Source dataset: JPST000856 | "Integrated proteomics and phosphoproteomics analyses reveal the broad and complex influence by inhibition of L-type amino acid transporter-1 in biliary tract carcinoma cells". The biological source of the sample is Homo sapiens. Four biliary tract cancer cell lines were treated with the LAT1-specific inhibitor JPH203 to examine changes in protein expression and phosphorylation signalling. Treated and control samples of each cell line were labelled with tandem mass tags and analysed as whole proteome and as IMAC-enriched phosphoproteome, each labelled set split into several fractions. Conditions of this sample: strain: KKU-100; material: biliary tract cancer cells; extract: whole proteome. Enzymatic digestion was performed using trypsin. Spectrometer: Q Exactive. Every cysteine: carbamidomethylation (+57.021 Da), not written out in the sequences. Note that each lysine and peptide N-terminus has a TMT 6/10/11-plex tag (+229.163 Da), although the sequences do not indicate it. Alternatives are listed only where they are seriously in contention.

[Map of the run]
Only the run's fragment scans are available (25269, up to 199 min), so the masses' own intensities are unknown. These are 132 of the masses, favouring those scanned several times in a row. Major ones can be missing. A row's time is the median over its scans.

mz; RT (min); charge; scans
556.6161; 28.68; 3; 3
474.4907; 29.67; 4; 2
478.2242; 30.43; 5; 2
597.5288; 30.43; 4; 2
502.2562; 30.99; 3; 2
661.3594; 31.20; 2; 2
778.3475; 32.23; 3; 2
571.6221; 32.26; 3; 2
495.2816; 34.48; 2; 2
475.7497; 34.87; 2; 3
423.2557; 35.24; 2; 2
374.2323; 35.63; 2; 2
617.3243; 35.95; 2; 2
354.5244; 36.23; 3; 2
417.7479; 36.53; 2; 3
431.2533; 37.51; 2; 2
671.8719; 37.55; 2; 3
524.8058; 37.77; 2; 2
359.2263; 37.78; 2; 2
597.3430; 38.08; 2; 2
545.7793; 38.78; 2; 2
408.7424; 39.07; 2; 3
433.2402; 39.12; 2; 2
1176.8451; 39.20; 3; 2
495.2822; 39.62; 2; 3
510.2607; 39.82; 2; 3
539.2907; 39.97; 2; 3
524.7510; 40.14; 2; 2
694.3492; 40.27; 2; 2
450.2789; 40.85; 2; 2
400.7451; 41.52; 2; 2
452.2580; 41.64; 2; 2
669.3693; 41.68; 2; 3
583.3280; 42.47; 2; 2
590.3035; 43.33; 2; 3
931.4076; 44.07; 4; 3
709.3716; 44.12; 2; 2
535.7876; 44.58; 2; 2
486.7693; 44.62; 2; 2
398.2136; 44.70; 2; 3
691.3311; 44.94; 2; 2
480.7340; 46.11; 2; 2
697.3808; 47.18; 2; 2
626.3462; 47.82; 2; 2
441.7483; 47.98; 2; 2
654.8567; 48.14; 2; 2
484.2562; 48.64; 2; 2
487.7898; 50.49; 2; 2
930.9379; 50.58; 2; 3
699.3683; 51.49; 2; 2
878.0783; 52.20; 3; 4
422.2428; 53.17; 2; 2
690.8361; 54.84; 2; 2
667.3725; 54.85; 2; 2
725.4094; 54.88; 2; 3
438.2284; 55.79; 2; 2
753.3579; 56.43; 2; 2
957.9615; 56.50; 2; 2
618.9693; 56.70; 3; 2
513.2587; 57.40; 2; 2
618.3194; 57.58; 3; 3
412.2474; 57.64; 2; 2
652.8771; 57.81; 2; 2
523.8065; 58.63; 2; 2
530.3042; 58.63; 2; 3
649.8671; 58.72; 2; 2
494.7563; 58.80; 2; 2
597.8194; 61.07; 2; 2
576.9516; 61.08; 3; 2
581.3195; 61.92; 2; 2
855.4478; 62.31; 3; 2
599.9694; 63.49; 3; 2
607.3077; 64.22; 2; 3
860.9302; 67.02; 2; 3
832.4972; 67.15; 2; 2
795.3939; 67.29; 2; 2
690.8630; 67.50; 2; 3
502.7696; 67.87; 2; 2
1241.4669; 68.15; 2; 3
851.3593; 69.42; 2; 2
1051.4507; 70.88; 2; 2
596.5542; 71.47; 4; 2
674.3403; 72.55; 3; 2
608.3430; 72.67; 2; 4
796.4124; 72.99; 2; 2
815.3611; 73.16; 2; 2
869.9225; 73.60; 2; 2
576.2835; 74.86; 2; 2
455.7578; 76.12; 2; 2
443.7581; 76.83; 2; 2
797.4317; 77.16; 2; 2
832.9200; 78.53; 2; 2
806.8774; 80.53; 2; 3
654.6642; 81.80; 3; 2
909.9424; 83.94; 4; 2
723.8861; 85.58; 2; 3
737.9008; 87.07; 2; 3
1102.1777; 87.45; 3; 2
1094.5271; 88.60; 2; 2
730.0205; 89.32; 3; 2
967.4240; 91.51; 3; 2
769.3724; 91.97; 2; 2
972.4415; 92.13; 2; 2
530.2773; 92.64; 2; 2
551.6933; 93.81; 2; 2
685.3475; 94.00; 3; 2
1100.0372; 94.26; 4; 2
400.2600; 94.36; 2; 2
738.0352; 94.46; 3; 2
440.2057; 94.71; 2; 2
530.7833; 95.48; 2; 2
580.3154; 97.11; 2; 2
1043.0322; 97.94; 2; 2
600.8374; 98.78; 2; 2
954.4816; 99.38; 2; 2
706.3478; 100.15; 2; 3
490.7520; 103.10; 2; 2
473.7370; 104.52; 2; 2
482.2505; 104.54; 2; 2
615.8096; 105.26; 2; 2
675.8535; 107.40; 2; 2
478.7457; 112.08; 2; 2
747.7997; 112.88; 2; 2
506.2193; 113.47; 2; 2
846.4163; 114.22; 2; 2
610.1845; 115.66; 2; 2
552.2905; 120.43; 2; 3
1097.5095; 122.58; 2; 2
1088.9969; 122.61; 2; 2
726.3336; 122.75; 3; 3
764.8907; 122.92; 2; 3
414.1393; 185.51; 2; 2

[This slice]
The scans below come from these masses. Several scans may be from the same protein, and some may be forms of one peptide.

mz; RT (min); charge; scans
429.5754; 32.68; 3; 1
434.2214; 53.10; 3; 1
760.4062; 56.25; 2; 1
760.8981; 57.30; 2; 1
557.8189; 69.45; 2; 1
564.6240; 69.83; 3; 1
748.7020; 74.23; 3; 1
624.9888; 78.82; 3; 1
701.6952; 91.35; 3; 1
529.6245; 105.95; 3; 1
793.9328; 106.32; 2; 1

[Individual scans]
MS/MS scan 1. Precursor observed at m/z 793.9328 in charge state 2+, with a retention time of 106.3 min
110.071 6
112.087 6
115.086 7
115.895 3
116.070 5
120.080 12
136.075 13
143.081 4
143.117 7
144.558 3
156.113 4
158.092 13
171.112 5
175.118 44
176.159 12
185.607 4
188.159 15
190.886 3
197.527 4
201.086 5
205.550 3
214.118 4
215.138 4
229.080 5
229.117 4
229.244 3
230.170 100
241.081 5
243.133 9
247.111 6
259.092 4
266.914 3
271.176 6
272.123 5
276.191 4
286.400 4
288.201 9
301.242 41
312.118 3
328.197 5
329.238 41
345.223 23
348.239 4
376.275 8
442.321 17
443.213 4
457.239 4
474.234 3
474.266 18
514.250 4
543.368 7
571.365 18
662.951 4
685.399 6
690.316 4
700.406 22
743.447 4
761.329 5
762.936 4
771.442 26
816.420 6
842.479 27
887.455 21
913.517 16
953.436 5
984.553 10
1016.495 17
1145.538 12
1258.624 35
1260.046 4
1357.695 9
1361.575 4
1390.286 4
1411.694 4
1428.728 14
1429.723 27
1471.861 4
Fragment matches: 175.12 y1 +R, 288.20 y2 +L, 345.22 y3 +G, 474.27 y4 +E, 816.42 y8, 887.46 y9 +A, 1016.50 y10 +E, 1145.54 y11 +E, 1258.62 y12 +L, 329.24 b1 +V, 442.32 b2 +L, 571.37 b3 +E, 700.41 b4 +E, 771.44 b5 +A, 842.48 b6 +A, 913.52 b7 +A, 984.55 b8 +A, 158.09 y1-NH3, 271.18 y2-NH3, 328.20 y3-NH3, 457.24 y4-NH3, 301.24 a1, 543.37 a3, 743.45 a5, 115.09 int AA-CO, 143.08 int AA, 143.12 int GL-CO, 171.11 int GL, 201.09 int EA, 214.12 int AAA, 215.14 int LE-CO, 241.08 int EE-H2O, 243.13 int LE, 259.09 int EE, 272.12 int EAA, 443.21 int LEEA, 112.09 immonium R-NH3, 230.17 tag ion
Proposed sequence: VLEEAAAAEEGLR (confidence 0.99)
Source protein: Death-associated protein kinase 3 (DAPK3, O43293)

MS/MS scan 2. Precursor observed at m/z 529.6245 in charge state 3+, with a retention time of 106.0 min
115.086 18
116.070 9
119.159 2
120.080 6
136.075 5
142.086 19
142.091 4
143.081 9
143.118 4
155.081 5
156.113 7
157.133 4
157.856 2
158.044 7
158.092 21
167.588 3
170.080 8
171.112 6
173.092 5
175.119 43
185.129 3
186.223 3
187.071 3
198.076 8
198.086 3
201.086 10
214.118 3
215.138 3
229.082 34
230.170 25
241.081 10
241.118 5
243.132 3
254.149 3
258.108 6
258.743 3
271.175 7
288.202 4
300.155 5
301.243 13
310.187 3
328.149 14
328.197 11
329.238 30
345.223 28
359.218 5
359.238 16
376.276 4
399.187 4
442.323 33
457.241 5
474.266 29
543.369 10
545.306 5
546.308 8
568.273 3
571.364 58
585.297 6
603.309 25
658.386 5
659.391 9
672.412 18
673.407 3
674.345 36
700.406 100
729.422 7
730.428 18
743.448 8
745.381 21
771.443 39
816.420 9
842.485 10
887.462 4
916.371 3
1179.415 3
The same neutral mass as scan 1, in a different charge state and at about the same time. Recurring here: that scan's b5, b6, y1, y2, y3, y4, y8 and y9.
Fragment matches: 175.12 y1 +R, 288.20 y2 +L, 345.22 y3 +G, 474.27 y4 +E, 603.31 y5 +E, 674.35 y6 +A, 745.38 y7 +A, 816.42 y8 +A, 887.46 y9 +A, 329.24 b1 +V, 442.32 b2 +L, 571.36 b3 +E, 700.41 b4 +E, 771.44 b5 +A, 842.49 b6 +A, 158.09 y1-NH3, 271.18 y2-NH3, 328.20 y3-NH3, 457.24 y4-NH3, 585.30 y5-H2O, 301.24 a1, 543.37 a3, 672.41 a4, 743.45 a5, 115.09 int AA-CO, 143.08 int AA, 143.12 int GL-CO, 171.11 int GL, 173.09 int EA-CO, 187.07 int EG, 201.09 int EA, 214.12 int AAA, 215.14 int LE-CO, 243.13 int LE, 300.16 int EGL, 230.17 tag ion
Proposed sequence: VLEEAAAAEEGLR (confidence 0.99)
Source protein: Death-associated protein kinase 3 (DAPK3, O43293)

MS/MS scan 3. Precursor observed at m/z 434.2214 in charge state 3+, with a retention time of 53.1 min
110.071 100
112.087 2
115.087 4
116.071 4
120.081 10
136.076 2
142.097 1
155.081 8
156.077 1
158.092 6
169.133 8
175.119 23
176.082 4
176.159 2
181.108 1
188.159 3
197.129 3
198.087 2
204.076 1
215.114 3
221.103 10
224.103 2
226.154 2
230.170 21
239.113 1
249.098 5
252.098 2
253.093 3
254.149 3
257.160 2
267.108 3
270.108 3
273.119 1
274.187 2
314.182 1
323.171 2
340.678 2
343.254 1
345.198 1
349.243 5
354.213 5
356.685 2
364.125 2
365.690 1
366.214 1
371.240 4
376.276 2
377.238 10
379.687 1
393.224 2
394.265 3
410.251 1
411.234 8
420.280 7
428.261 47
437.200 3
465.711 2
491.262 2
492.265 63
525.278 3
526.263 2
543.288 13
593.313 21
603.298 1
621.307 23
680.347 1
Fragment matches: 175.12 y1 +R, 274.19 y2 +V, 371.24 y3 +P, 428.26 y4 +G, 543.29 y5 +D, 680.35 y6 +H, 340.68 y6²⁺, 377.24 b1 +F, 492.27 b2 +D, 621.31 b3 +E, 379.69 b4²⁺ +H, 437.20 b5²⁺ +D, 465.71 b6²⁺ +G, 158.09 y1-NH3, 257.16 y2-NH3, 354.21 y3-NH3, 410.25 y4-H2O, 411.23 y4-NH3, 525.28 y5-H2O, 526.26 y5-NH3, 603.30 b3-H2O, 349.24 a1, 593.31 a3, 155.08 int GP, 169.13 int PV-CO, 197.13 int PV, 239.11 int EH-CO, 249.10 int EH-H2O, 253.09 int HD, 254.15 int GPV, 267.11 int EH, 270.11 int DGP, 110.07 immonium H, 112.09 immonium R-NH3, 120.08 immonium F, 230.17 tag ion
Proposed sequence: FDEHDGPVR (confidence 0.99)
Source protein: Coatomer subunit alpha (COPA, P53621)

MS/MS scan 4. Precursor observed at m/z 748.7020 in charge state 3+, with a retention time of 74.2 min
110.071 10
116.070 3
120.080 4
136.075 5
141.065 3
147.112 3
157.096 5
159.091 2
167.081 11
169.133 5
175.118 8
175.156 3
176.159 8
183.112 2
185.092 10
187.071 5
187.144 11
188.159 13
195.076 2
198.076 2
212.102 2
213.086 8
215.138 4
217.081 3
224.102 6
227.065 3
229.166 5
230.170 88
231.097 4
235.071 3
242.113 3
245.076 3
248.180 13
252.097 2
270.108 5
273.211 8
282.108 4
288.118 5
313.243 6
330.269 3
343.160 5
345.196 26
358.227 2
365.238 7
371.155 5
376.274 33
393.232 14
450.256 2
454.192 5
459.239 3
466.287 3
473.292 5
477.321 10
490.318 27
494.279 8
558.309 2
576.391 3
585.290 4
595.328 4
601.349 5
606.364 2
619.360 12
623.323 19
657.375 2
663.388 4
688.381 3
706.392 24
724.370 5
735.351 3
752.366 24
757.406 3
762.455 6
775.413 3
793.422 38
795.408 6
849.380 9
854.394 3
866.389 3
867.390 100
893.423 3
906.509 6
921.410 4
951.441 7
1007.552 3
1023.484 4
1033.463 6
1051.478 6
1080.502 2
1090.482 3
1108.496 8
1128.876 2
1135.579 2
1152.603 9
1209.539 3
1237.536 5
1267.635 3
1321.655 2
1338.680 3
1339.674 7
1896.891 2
Fragment matches: 376.27 y1 +K, 490.32 y2 +N, 619.36 y3 +E, 706.39 y4 +S, 793.42 y5 +S, 906.51 y6 +L, 1007.55 y7 +T, 393.23 b1 +Y, 494.28 b2 +T, 623.32 b3 +E, 752.37 b4 +E, 867.39 b5 +D, 1051.48 b7 +PS, 1108.50 b8 +G, 1237.54 b9 +E, 473.29 y2-NH3, 601.35 y3-H2O, 688.38 y4-H2O, 775.41 y5-H2O, 849.38 b5-H2O, 1033.46 b7-H2O, 1090.48 b8-H2O, 365.24 a1, 466.29 a2, 595.33 a3, 724.37 a4, 1023.48 a7, 1080.50 a8, 1209.54 a9, 157.10 int PS-CO, 167.08 int PS-H2O, 185.09 int PS, 187.07 int GE, 187.14 int TL-CO, 213.09 int DP, 215.14 int TL, 217.08 int SE, 224.10 int PSG-H2O, 227.07 int ED-H2O, 231.10 int TE, 242.11 int PSG, 245.08 int ED, 270.11 int GET-H2O, 288.12 int GET, 371.16 int PSGE, 585.29 int PSGETL, 136.08 immonium Y, 230.17 tag ion
Proposed sequence: YTEEDPSGETLSSENK (confidence 0.99)
Source protein: DNA excision repair protein ERCC-6-like (ERCC6L, Q2NKX8)

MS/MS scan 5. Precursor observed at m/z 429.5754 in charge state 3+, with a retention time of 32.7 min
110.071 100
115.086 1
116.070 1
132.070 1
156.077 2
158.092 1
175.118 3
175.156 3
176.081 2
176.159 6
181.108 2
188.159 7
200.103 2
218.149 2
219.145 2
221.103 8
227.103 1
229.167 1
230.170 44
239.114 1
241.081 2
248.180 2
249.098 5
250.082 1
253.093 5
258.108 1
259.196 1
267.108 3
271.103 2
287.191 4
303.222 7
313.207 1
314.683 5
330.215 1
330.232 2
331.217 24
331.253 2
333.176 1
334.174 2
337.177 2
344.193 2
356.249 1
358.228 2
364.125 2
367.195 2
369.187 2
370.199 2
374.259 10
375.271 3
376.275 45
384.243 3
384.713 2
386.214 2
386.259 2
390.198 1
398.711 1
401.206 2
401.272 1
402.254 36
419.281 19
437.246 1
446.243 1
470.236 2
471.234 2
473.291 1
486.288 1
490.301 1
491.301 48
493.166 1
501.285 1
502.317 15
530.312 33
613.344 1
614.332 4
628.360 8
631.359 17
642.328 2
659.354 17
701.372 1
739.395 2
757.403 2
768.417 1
Fragment matches: 376.28 y1 +K, 491.30 y2 +D, 628.36 y3 +H, 314.68 y3²⁺, 757.40 y4 +E, 331.22 b1 +T, 402.25 b2 +A, 530.31 b3 +Q, 659.35 b4 +E, 398.71 b5²⁺ +H, 473.29 y2-H2O, 739.40 y4-H2O, 370.20 y4-H2O²⁺, 470.24 y6-NH3²⁺, 384.24 b2-H2O, 642.33 b4-NH3, 390.20 b5-NH3²⁺, 303.22 a1, 374.26 a2, 502.32 a3, 631.36 a4, 200.10 int AQ, 239.11 int EH-CO, 249.10 int EH-H2O, 253.09 int HD, 258.11 int QE, 267.11 int EH, 110.07 immonium H, 230.17 tag ion
Proposed sequence: TAQEHDK (confidence 0.99)
Source protein: Vacuolar protein sorting-associated protein VTA1 homolog (VTA1, Q9NP79)

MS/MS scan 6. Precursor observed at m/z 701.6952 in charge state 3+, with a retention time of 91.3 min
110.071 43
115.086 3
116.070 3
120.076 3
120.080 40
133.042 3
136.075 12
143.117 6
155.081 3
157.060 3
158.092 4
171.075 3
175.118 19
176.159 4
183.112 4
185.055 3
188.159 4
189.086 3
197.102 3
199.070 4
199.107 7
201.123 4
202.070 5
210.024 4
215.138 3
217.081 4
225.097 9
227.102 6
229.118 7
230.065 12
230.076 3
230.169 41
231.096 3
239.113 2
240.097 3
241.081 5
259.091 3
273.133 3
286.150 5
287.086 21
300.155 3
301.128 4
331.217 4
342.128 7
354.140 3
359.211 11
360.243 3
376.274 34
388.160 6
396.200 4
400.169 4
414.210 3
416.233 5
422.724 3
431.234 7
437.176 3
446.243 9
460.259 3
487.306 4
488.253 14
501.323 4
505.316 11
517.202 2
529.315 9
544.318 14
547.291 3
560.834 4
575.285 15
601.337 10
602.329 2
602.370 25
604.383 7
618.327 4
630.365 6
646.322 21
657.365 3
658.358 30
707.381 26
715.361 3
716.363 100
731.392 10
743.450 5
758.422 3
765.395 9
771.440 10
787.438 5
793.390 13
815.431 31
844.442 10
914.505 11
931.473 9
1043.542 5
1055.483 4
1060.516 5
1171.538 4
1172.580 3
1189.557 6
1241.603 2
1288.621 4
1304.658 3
Fragment matches: 175.12 y1 +R, 431.23 y3 +QQ, 544.32 y4 +I, 707.38 y5 +Y, 844.44 y6 +H, 422.72 y6²⁺, 931.47 y7 +S, 1060.52 y8 +E, 1189.56 y9 +E, 1288.62 y10 +V, 359.21 b1 +E, 488.25 b2 +E, 601.34 b3 +L, 716.36 b4 +D, 815.43 b5 +V, 914.51 b6 +V, 1043.54 b7 +E, 1172.58 b8 +E, 158.09 y1-NH3, 286.15 y2-NH3, 414.21 y3-NH3, 1171.54 y9-H2O, 1241.60 b9-H2O, 331.22 a1, 460.26 a2, 787.44 a5, 189.09 int ES-CO, 197.10 int SH-CO, 199.07 int ES-H2O, 201.12 int LD-CO, 217.08 int ES, 225.10 int SH, 229.12 int LD, 231.10 int EE-CO, 241.08 int EE-H2O, 259.09 int EE, 273.13 int HY-CO, 301.13 int HY, 354.14 int ESH, 388.16 int SHY, 517.20 int ESHY, 110.07 immonium H, 136.08 immonium Y, 230.17 tag ion
Proposed sequence: EELDVVEESHYIQQR (confidence 0.90)
Source protein: DNA excision repair protein ERCC-6-like (ERCC6L, Q2NKX8)
Likely co-fragmented peptide: TDEAFFDSENDPEK [z=3] - 376.27 y1, 446.24 b2, 505.32 y2, 575.29 b3, 602.37 y3, 646.32 b4, 793.39 b5, 1055.48 b7

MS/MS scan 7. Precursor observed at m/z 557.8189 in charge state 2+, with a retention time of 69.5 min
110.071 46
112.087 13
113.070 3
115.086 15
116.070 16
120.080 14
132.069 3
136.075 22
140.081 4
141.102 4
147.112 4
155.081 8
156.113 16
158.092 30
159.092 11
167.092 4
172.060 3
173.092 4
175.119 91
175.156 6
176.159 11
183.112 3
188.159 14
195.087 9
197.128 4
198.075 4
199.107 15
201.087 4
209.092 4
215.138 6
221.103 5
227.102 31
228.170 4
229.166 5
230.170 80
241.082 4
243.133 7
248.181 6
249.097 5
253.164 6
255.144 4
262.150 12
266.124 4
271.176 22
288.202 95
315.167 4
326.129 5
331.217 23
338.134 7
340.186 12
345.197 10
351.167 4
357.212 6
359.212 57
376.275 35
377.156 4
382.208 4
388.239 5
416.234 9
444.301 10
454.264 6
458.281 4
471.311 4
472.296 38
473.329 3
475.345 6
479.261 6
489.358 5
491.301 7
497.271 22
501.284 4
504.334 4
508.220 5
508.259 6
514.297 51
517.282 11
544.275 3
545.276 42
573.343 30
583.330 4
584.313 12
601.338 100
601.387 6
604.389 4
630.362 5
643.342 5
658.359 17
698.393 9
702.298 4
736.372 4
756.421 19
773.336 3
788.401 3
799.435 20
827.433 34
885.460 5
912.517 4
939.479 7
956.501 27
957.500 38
Fragment matches: 175.12 y1 +R, 288.20 y2 +L, 514.30 y4 +PE, 643.34 y5 +E, 756.42 y6 +L, 359.21 b1 +E, 472.30 b2 +L, 601.34 b3 +E, 698.39 b4 +P, 827.43 b5 +E, 158.09 y1-NH3, 271.18 y2-NH3, 497.27 y4-NH3, 583.33 b3-H2O, 331.22 a1, 444.30 a2, 573.34 a3, 799.44 a5, 199.11 int EP-CO, 209.09 int EP-H2O, 215.14 int LE-CO, 227.10 int EP, 243.13 int LE, 340.19 int LEP, 112.09 immonium R-NH3, 230.17 tag ion
Proposed sequence: ELEPELR (confidence 0.99)
Source protein: Alpha-ketoglutarate-dependent dioxygenase alkB homolog 7, mitochondrial (ALKBH7, Q9BT30)

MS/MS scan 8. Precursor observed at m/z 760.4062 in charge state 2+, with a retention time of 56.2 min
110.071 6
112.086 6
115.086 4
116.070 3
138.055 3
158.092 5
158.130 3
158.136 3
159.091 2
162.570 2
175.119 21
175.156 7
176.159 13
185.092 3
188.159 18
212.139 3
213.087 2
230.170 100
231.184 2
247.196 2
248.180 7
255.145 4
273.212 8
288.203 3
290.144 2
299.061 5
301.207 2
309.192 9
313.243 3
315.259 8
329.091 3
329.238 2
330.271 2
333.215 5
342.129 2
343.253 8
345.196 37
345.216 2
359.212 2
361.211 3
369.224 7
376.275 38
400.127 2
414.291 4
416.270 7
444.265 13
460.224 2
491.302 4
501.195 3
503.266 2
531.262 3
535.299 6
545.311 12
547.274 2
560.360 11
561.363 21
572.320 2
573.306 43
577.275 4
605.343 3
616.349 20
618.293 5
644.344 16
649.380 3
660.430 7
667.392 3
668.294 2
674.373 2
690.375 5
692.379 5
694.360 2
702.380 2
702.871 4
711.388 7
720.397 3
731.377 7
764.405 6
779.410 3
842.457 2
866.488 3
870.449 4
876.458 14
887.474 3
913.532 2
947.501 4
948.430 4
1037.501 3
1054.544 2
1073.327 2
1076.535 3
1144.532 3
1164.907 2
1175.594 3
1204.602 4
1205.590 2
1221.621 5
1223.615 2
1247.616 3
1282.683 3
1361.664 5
Fragment matches: 376.28 y1 +K, 491.30 y2 +D, 605.34 y3 +N, 692.38 y4 +S, 779.41 y5 +S, 876.46 y6 +P, 947.50 y7 +A, 1076.54 y8 +E, 1175.59 y9 +V, 345.20 b1 +D, 444.27 b2 +V, 573.31 b3 +E, 644.34 b4 +A, 1144.53 b9, 674.37 y4-H2O, 416.27 a2, 545.31 a3, 616.35 a4, 501.20 int PSSND, 230.17 tag ion
Proposed sequence: DVEAPSSNDK (confidence 0.99)
Source protein: NPC intracellular cholesterol transporter 1 (NPC1, O15118)

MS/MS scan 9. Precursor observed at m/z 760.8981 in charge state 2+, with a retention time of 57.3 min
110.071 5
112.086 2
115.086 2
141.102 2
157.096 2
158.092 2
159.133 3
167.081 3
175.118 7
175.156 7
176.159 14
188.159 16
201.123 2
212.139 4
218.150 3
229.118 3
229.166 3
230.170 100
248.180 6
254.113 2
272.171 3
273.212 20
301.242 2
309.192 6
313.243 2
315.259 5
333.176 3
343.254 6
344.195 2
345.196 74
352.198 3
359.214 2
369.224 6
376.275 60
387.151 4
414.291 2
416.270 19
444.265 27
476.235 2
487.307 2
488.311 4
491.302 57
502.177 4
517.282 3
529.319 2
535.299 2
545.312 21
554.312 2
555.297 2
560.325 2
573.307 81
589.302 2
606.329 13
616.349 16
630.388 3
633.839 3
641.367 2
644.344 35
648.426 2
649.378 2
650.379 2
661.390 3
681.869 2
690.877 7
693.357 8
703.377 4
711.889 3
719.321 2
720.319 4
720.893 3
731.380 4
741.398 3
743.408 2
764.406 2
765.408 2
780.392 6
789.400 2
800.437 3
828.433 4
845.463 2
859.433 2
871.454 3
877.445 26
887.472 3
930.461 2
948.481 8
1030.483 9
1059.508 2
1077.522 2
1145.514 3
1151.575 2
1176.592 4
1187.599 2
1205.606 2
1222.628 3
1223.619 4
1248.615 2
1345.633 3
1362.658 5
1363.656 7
Compared with scan 8, this peptide measures about 0.98 Da heavier. The peaks in common include scan 8's b1, b2, b3, b4, y1 and y2. Shifted by that mass: scan 8's b9 to 1145.51, y3 to 606.33, y4 to 693.36, y5 to 780.39, y6 to 877.45.
Fragment matches: 376.28 y1 +K, 491.30 y2 +D, 606.33 y3 +N[Deamidated], 693.36 y4 +S, 780.39 y5 +S, 877.45 y6 +P, 948.48 y7 +A, 1077.52 y8 +E, 1176.59 y9 +V, 345.20 b1 +D, 444.27 b2 +V, 573.31 b3 +E, 644.34 b4 +A, 741.40 b5 +P, 828.43 b6 +S, 1030.48 b8 +SN[Deamidated], 1145.51 b9 +D, 589.30 y3-NH3, 859.43 y6-H2O, 1059.51 y8-H2O, 555.30 b3-H2O, 416.27 a2, 545.31 a3, 616.35 a4, 800.44 a6, 201.12 int VE-CO, 229.12 int VE, 387.15 int PSSN[Deamidated], 502.18 int PSSN[Deamidated]D, 230.17 tag ion
Proposed sequence: DVEAPSSN[Deamidated]DK (confidence 0.99)
Source protein: NPC intracellular cholesterol transporter 1 (NPC1, O15118)

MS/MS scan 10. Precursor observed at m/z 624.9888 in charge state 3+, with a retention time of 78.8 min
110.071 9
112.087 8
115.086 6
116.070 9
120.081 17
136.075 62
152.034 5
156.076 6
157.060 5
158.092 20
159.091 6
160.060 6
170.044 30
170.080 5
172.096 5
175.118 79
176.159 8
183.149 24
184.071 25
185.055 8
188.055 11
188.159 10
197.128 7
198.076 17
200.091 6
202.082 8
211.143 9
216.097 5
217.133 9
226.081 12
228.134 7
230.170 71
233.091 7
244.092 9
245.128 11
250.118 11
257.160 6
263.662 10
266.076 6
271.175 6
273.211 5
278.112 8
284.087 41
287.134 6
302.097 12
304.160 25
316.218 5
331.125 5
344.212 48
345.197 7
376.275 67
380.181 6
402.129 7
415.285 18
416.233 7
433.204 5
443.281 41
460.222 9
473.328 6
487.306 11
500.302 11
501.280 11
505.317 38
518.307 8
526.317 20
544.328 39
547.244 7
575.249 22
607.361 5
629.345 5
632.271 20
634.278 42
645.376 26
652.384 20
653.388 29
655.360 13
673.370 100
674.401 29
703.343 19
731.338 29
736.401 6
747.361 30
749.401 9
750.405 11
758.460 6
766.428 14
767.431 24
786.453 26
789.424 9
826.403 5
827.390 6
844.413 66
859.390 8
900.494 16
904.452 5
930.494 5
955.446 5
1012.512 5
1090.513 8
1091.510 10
Fragment matches: 175.12 y1 +R, 304.16 y2 +E, 433.20 y3 +E, 547.24 y4 +N, 634.28 y5 +S, 747.36 y6 +L, 844.41 y7 +P, 344.21 b1 +N, 443.28 b2 +V, 544.33 b3 +T, 673.37 b4 +E, 786.45 b5 +L, 900.49 b6 +N, 158.09 y1-NH3, 287.13 y2-NH3, 826.40 y7-H2O, 827.39 y7-NH3, 955.45 y8-H2O, 526.32 b3-H2O, 655.36 b4-H2O, 1012.51 b7-NH3, 316.22 a1, 415.29 a2, 645.38 a4, 758.46 a5, 331.13 int SNE, 112.09 immonium R-NH3, 230.17 tag ion
Proposed sequence: NVTELNEPLSNEER (confidence 0.99)
Source protein: 14-3-3 protein gamma (YWHAG, P61981)

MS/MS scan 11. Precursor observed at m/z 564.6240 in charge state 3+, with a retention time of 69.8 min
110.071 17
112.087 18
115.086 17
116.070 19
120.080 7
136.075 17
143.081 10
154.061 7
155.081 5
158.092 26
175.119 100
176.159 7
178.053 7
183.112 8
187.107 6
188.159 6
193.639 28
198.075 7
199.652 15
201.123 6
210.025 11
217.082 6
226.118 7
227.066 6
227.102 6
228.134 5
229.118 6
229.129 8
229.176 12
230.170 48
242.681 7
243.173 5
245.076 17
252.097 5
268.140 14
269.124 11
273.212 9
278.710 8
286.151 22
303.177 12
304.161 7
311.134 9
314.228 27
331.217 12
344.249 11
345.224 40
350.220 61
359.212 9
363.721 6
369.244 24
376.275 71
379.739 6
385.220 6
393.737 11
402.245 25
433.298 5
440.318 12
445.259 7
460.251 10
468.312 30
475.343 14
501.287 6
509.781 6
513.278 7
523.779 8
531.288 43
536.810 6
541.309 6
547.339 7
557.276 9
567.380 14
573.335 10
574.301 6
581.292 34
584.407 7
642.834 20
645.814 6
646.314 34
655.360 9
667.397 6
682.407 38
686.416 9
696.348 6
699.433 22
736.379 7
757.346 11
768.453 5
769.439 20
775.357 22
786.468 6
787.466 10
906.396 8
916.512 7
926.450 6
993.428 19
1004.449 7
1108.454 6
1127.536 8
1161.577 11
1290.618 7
Fragment matches: 175.12 y1 +R, 303.18 y2 +Q, 402.25 y3 +V, 531.29 y4 +E, 646.31 y5 +D, 775.36 y6 +E, 906.40 y7 +M, 993.43 y8 +S, 1108.45 y9 +D, 193.64 b1²⁺ +R, 243.17 b2²⁺ +V, 584.41 b3 +V, 699.43 b4 +D, 350.22 b4²⁺, 786.47 b5 +S, 393.74 b5²⁺, 523.78 b7²⁺ +ME, 1161.58 b8 +D, 581.29 b8²⁺, 1290.62 b9 +E, 645.81 b9²⁺, 158.09 y1-NH3, 286.15 y2-NH3, 385.22 y3-NH3, 513.28 y4-H2O, 757.35 y6-H2O, 468.31 b2-NH3, 567.38 b3-NH3, 682.41 b4-NH3, 768.45 b5-H2O, 769.44 b5-NH3, 201.12 int EV-CO, 217.08 int ED-CO, 227.07 int ED-H2O, 228.13 int VQ, 229.12 int EV, 245.08 int ED, 112.09 immonium R-NH3, 230.17 tag ion
Proposed sequence: RVVDSMEDEVQR (confidence 0.99)
Source protein: Phenylalanine--tRNA ligase alpha subunit (FARSA, Q9Y285)

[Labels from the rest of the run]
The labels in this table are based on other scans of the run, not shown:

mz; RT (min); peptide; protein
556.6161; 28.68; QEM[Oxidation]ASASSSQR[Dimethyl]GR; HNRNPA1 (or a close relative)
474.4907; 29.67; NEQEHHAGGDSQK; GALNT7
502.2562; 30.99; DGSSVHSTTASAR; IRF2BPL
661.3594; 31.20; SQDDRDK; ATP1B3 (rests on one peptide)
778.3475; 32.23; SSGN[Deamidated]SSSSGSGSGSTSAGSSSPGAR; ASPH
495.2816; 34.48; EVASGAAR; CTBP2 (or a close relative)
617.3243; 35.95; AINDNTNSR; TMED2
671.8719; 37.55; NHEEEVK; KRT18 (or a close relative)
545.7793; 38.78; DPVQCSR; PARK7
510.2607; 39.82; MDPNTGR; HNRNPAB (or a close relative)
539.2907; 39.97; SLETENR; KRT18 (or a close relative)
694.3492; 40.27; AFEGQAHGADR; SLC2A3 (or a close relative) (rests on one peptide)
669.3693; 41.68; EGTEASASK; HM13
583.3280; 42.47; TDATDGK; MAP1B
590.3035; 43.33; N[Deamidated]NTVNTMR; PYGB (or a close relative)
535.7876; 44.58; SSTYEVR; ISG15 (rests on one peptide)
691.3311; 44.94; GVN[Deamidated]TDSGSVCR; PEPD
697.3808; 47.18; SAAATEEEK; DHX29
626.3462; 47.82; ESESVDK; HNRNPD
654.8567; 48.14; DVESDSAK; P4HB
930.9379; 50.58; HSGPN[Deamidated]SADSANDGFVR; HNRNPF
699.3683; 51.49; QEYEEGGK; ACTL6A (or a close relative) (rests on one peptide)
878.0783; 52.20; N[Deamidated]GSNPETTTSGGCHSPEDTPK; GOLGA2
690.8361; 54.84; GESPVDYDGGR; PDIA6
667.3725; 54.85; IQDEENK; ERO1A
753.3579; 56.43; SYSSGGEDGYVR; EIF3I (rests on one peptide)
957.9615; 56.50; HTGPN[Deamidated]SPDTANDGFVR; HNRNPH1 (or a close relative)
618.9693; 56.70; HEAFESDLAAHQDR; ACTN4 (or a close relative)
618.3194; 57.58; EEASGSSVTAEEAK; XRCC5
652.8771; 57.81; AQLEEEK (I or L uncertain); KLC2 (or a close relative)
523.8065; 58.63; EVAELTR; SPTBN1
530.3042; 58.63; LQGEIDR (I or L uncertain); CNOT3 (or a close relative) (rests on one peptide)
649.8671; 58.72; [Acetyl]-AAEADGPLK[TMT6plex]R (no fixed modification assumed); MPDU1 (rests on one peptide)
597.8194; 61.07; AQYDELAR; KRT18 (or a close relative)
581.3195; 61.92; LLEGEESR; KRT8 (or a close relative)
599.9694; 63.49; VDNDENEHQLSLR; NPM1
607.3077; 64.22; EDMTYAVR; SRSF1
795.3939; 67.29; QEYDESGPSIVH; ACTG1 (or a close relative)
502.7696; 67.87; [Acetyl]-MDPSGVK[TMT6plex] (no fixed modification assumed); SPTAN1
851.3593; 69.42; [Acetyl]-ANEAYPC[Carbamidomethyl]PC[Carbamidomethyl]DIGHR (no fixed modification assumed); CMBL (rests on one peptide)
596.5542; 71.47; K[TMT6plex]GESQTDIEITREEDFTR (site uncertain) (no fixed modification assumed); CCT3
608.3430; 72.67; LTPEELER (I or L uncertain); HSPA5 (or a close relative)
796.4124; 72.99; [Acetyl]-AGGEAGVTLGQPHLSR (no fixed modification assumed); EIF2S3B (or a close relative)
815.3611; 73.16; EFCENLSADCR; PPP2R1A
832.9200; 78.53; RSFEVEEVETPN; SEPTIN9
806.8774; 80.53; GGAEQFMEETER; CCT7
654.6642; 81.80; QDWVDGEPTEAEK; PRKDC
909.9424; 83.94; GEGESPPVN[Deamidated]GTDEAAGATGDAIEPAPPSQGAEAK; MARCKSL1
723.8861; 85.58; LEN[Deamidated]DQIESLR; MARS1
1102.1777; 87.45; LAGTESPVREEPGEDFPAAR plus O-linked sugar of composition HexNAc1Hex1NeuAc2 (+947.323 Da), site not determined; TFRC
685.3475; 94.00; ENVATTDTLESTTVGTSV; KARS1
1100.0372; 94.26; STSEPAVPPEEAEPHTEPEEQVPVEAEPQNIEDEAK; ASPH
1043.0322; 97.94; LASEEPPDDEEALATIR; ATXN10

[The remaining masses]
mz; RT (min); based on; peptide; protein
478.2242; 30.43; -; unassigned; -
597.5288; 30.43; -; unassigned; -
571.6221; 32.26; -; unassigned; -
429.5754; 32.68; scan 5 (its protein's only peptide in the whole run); TAQEHDK; VTA1 (rests on one peptide)
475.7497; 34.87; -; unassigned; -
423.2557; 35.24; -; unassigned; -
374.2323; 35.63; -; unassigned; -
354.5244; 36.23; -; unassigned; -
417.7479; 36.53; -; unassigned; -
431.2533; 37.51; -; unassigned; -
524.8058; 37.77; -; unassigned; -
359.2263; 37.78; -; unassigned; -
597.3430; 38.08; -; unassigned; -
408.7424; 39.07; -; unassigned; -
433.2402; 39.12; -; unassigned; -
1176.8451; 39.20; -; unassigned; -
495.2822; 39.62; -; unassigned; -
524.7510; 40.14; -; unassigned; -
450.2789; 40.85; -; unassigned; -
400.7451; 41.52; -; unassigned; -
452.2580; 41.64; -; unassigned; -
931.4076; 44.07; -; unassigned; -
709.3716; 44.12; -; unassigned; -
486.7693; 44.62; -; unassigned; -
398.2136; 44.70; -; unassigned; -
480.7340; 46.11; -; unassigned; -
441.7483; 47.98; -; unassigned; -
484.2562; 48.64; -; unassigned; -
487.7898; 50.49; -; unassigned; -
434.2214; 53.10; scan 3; FDEHDGPVR; COPA
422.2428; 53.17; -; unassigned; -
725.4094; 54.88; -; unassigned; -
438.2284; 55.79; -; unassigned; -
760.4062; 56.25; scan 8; DVEAPSSNDK; NPC1
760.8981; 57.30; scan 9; DVEAPSSN[Deamidated]DK; NPC1
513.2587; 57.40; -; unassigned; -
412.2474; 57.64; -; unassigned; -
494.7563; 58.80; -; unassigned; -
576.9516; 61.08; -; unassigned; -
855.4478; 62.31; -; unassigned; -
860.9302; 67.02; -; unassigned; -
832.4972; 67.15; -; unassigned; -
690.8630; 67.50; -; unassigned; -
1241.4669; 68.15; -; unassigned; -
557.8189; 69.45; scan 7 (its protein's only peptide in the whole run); ELEPELR; ALKBH7 (rests on one peptide)
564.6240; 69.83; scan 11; RVVDSMEDEVQR; FARSA
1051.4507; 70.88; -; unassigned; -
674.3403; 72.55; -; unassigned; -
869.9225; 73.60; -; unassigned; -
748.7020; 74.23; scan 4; YTEEDPSGETLSSENK; ERCC6L
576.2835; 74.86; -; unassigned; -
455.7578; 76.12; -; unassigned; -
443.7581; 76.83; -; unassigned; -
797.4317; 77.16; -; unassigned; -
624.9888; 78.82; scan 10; NVTELNEPLSNEER; YWHAG
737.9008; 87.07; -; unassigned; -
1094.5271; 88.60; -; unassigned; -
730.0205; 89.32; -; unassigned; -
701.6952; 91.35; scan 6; EELDVVEESHYIQQR; ERCC6L
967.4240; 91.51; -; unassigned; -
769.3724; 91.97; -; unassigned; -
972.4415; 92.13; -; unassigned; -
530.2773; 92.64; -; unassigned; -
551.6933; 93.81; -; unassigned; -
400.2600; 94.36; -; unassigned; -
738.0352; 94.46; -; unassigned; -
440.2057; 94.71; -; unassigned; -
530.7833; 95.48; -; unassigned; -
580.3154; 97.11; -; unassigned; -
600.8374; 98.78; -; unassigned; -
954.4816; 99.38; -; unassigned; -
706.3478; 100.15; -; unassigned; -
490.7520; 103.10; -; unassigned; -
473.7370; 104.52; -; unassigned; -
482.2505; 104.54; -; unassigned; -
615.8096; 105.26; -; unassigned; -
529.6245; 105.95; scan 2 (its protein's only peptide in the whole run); VLEEAAAAEEGLR; DAPK3 (rests on one peptide)
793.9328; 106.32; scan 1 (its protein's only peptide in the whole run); VLEEAAAAEEGLR; DAPK3 (rests on one peptide)
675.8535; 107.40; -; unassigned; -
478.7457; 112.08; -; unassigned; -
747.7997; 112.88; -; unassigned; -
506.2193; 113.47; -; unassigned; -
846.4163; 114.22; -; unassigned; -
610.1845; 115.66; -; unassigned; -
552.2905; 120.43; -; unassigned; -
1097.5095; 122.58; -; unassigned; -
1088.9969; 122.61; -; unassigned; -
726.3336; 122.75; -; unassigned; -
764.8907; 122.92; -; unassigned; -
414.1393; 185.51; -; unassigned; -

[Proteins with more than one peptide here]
- Scans 4 and 6: 2 peptides of DNA excision repair protein ERCC-6-like (ERCC6L, Q2NKX8). These scans cover residues 686-700 and 1141-1156 of its 1250 residues.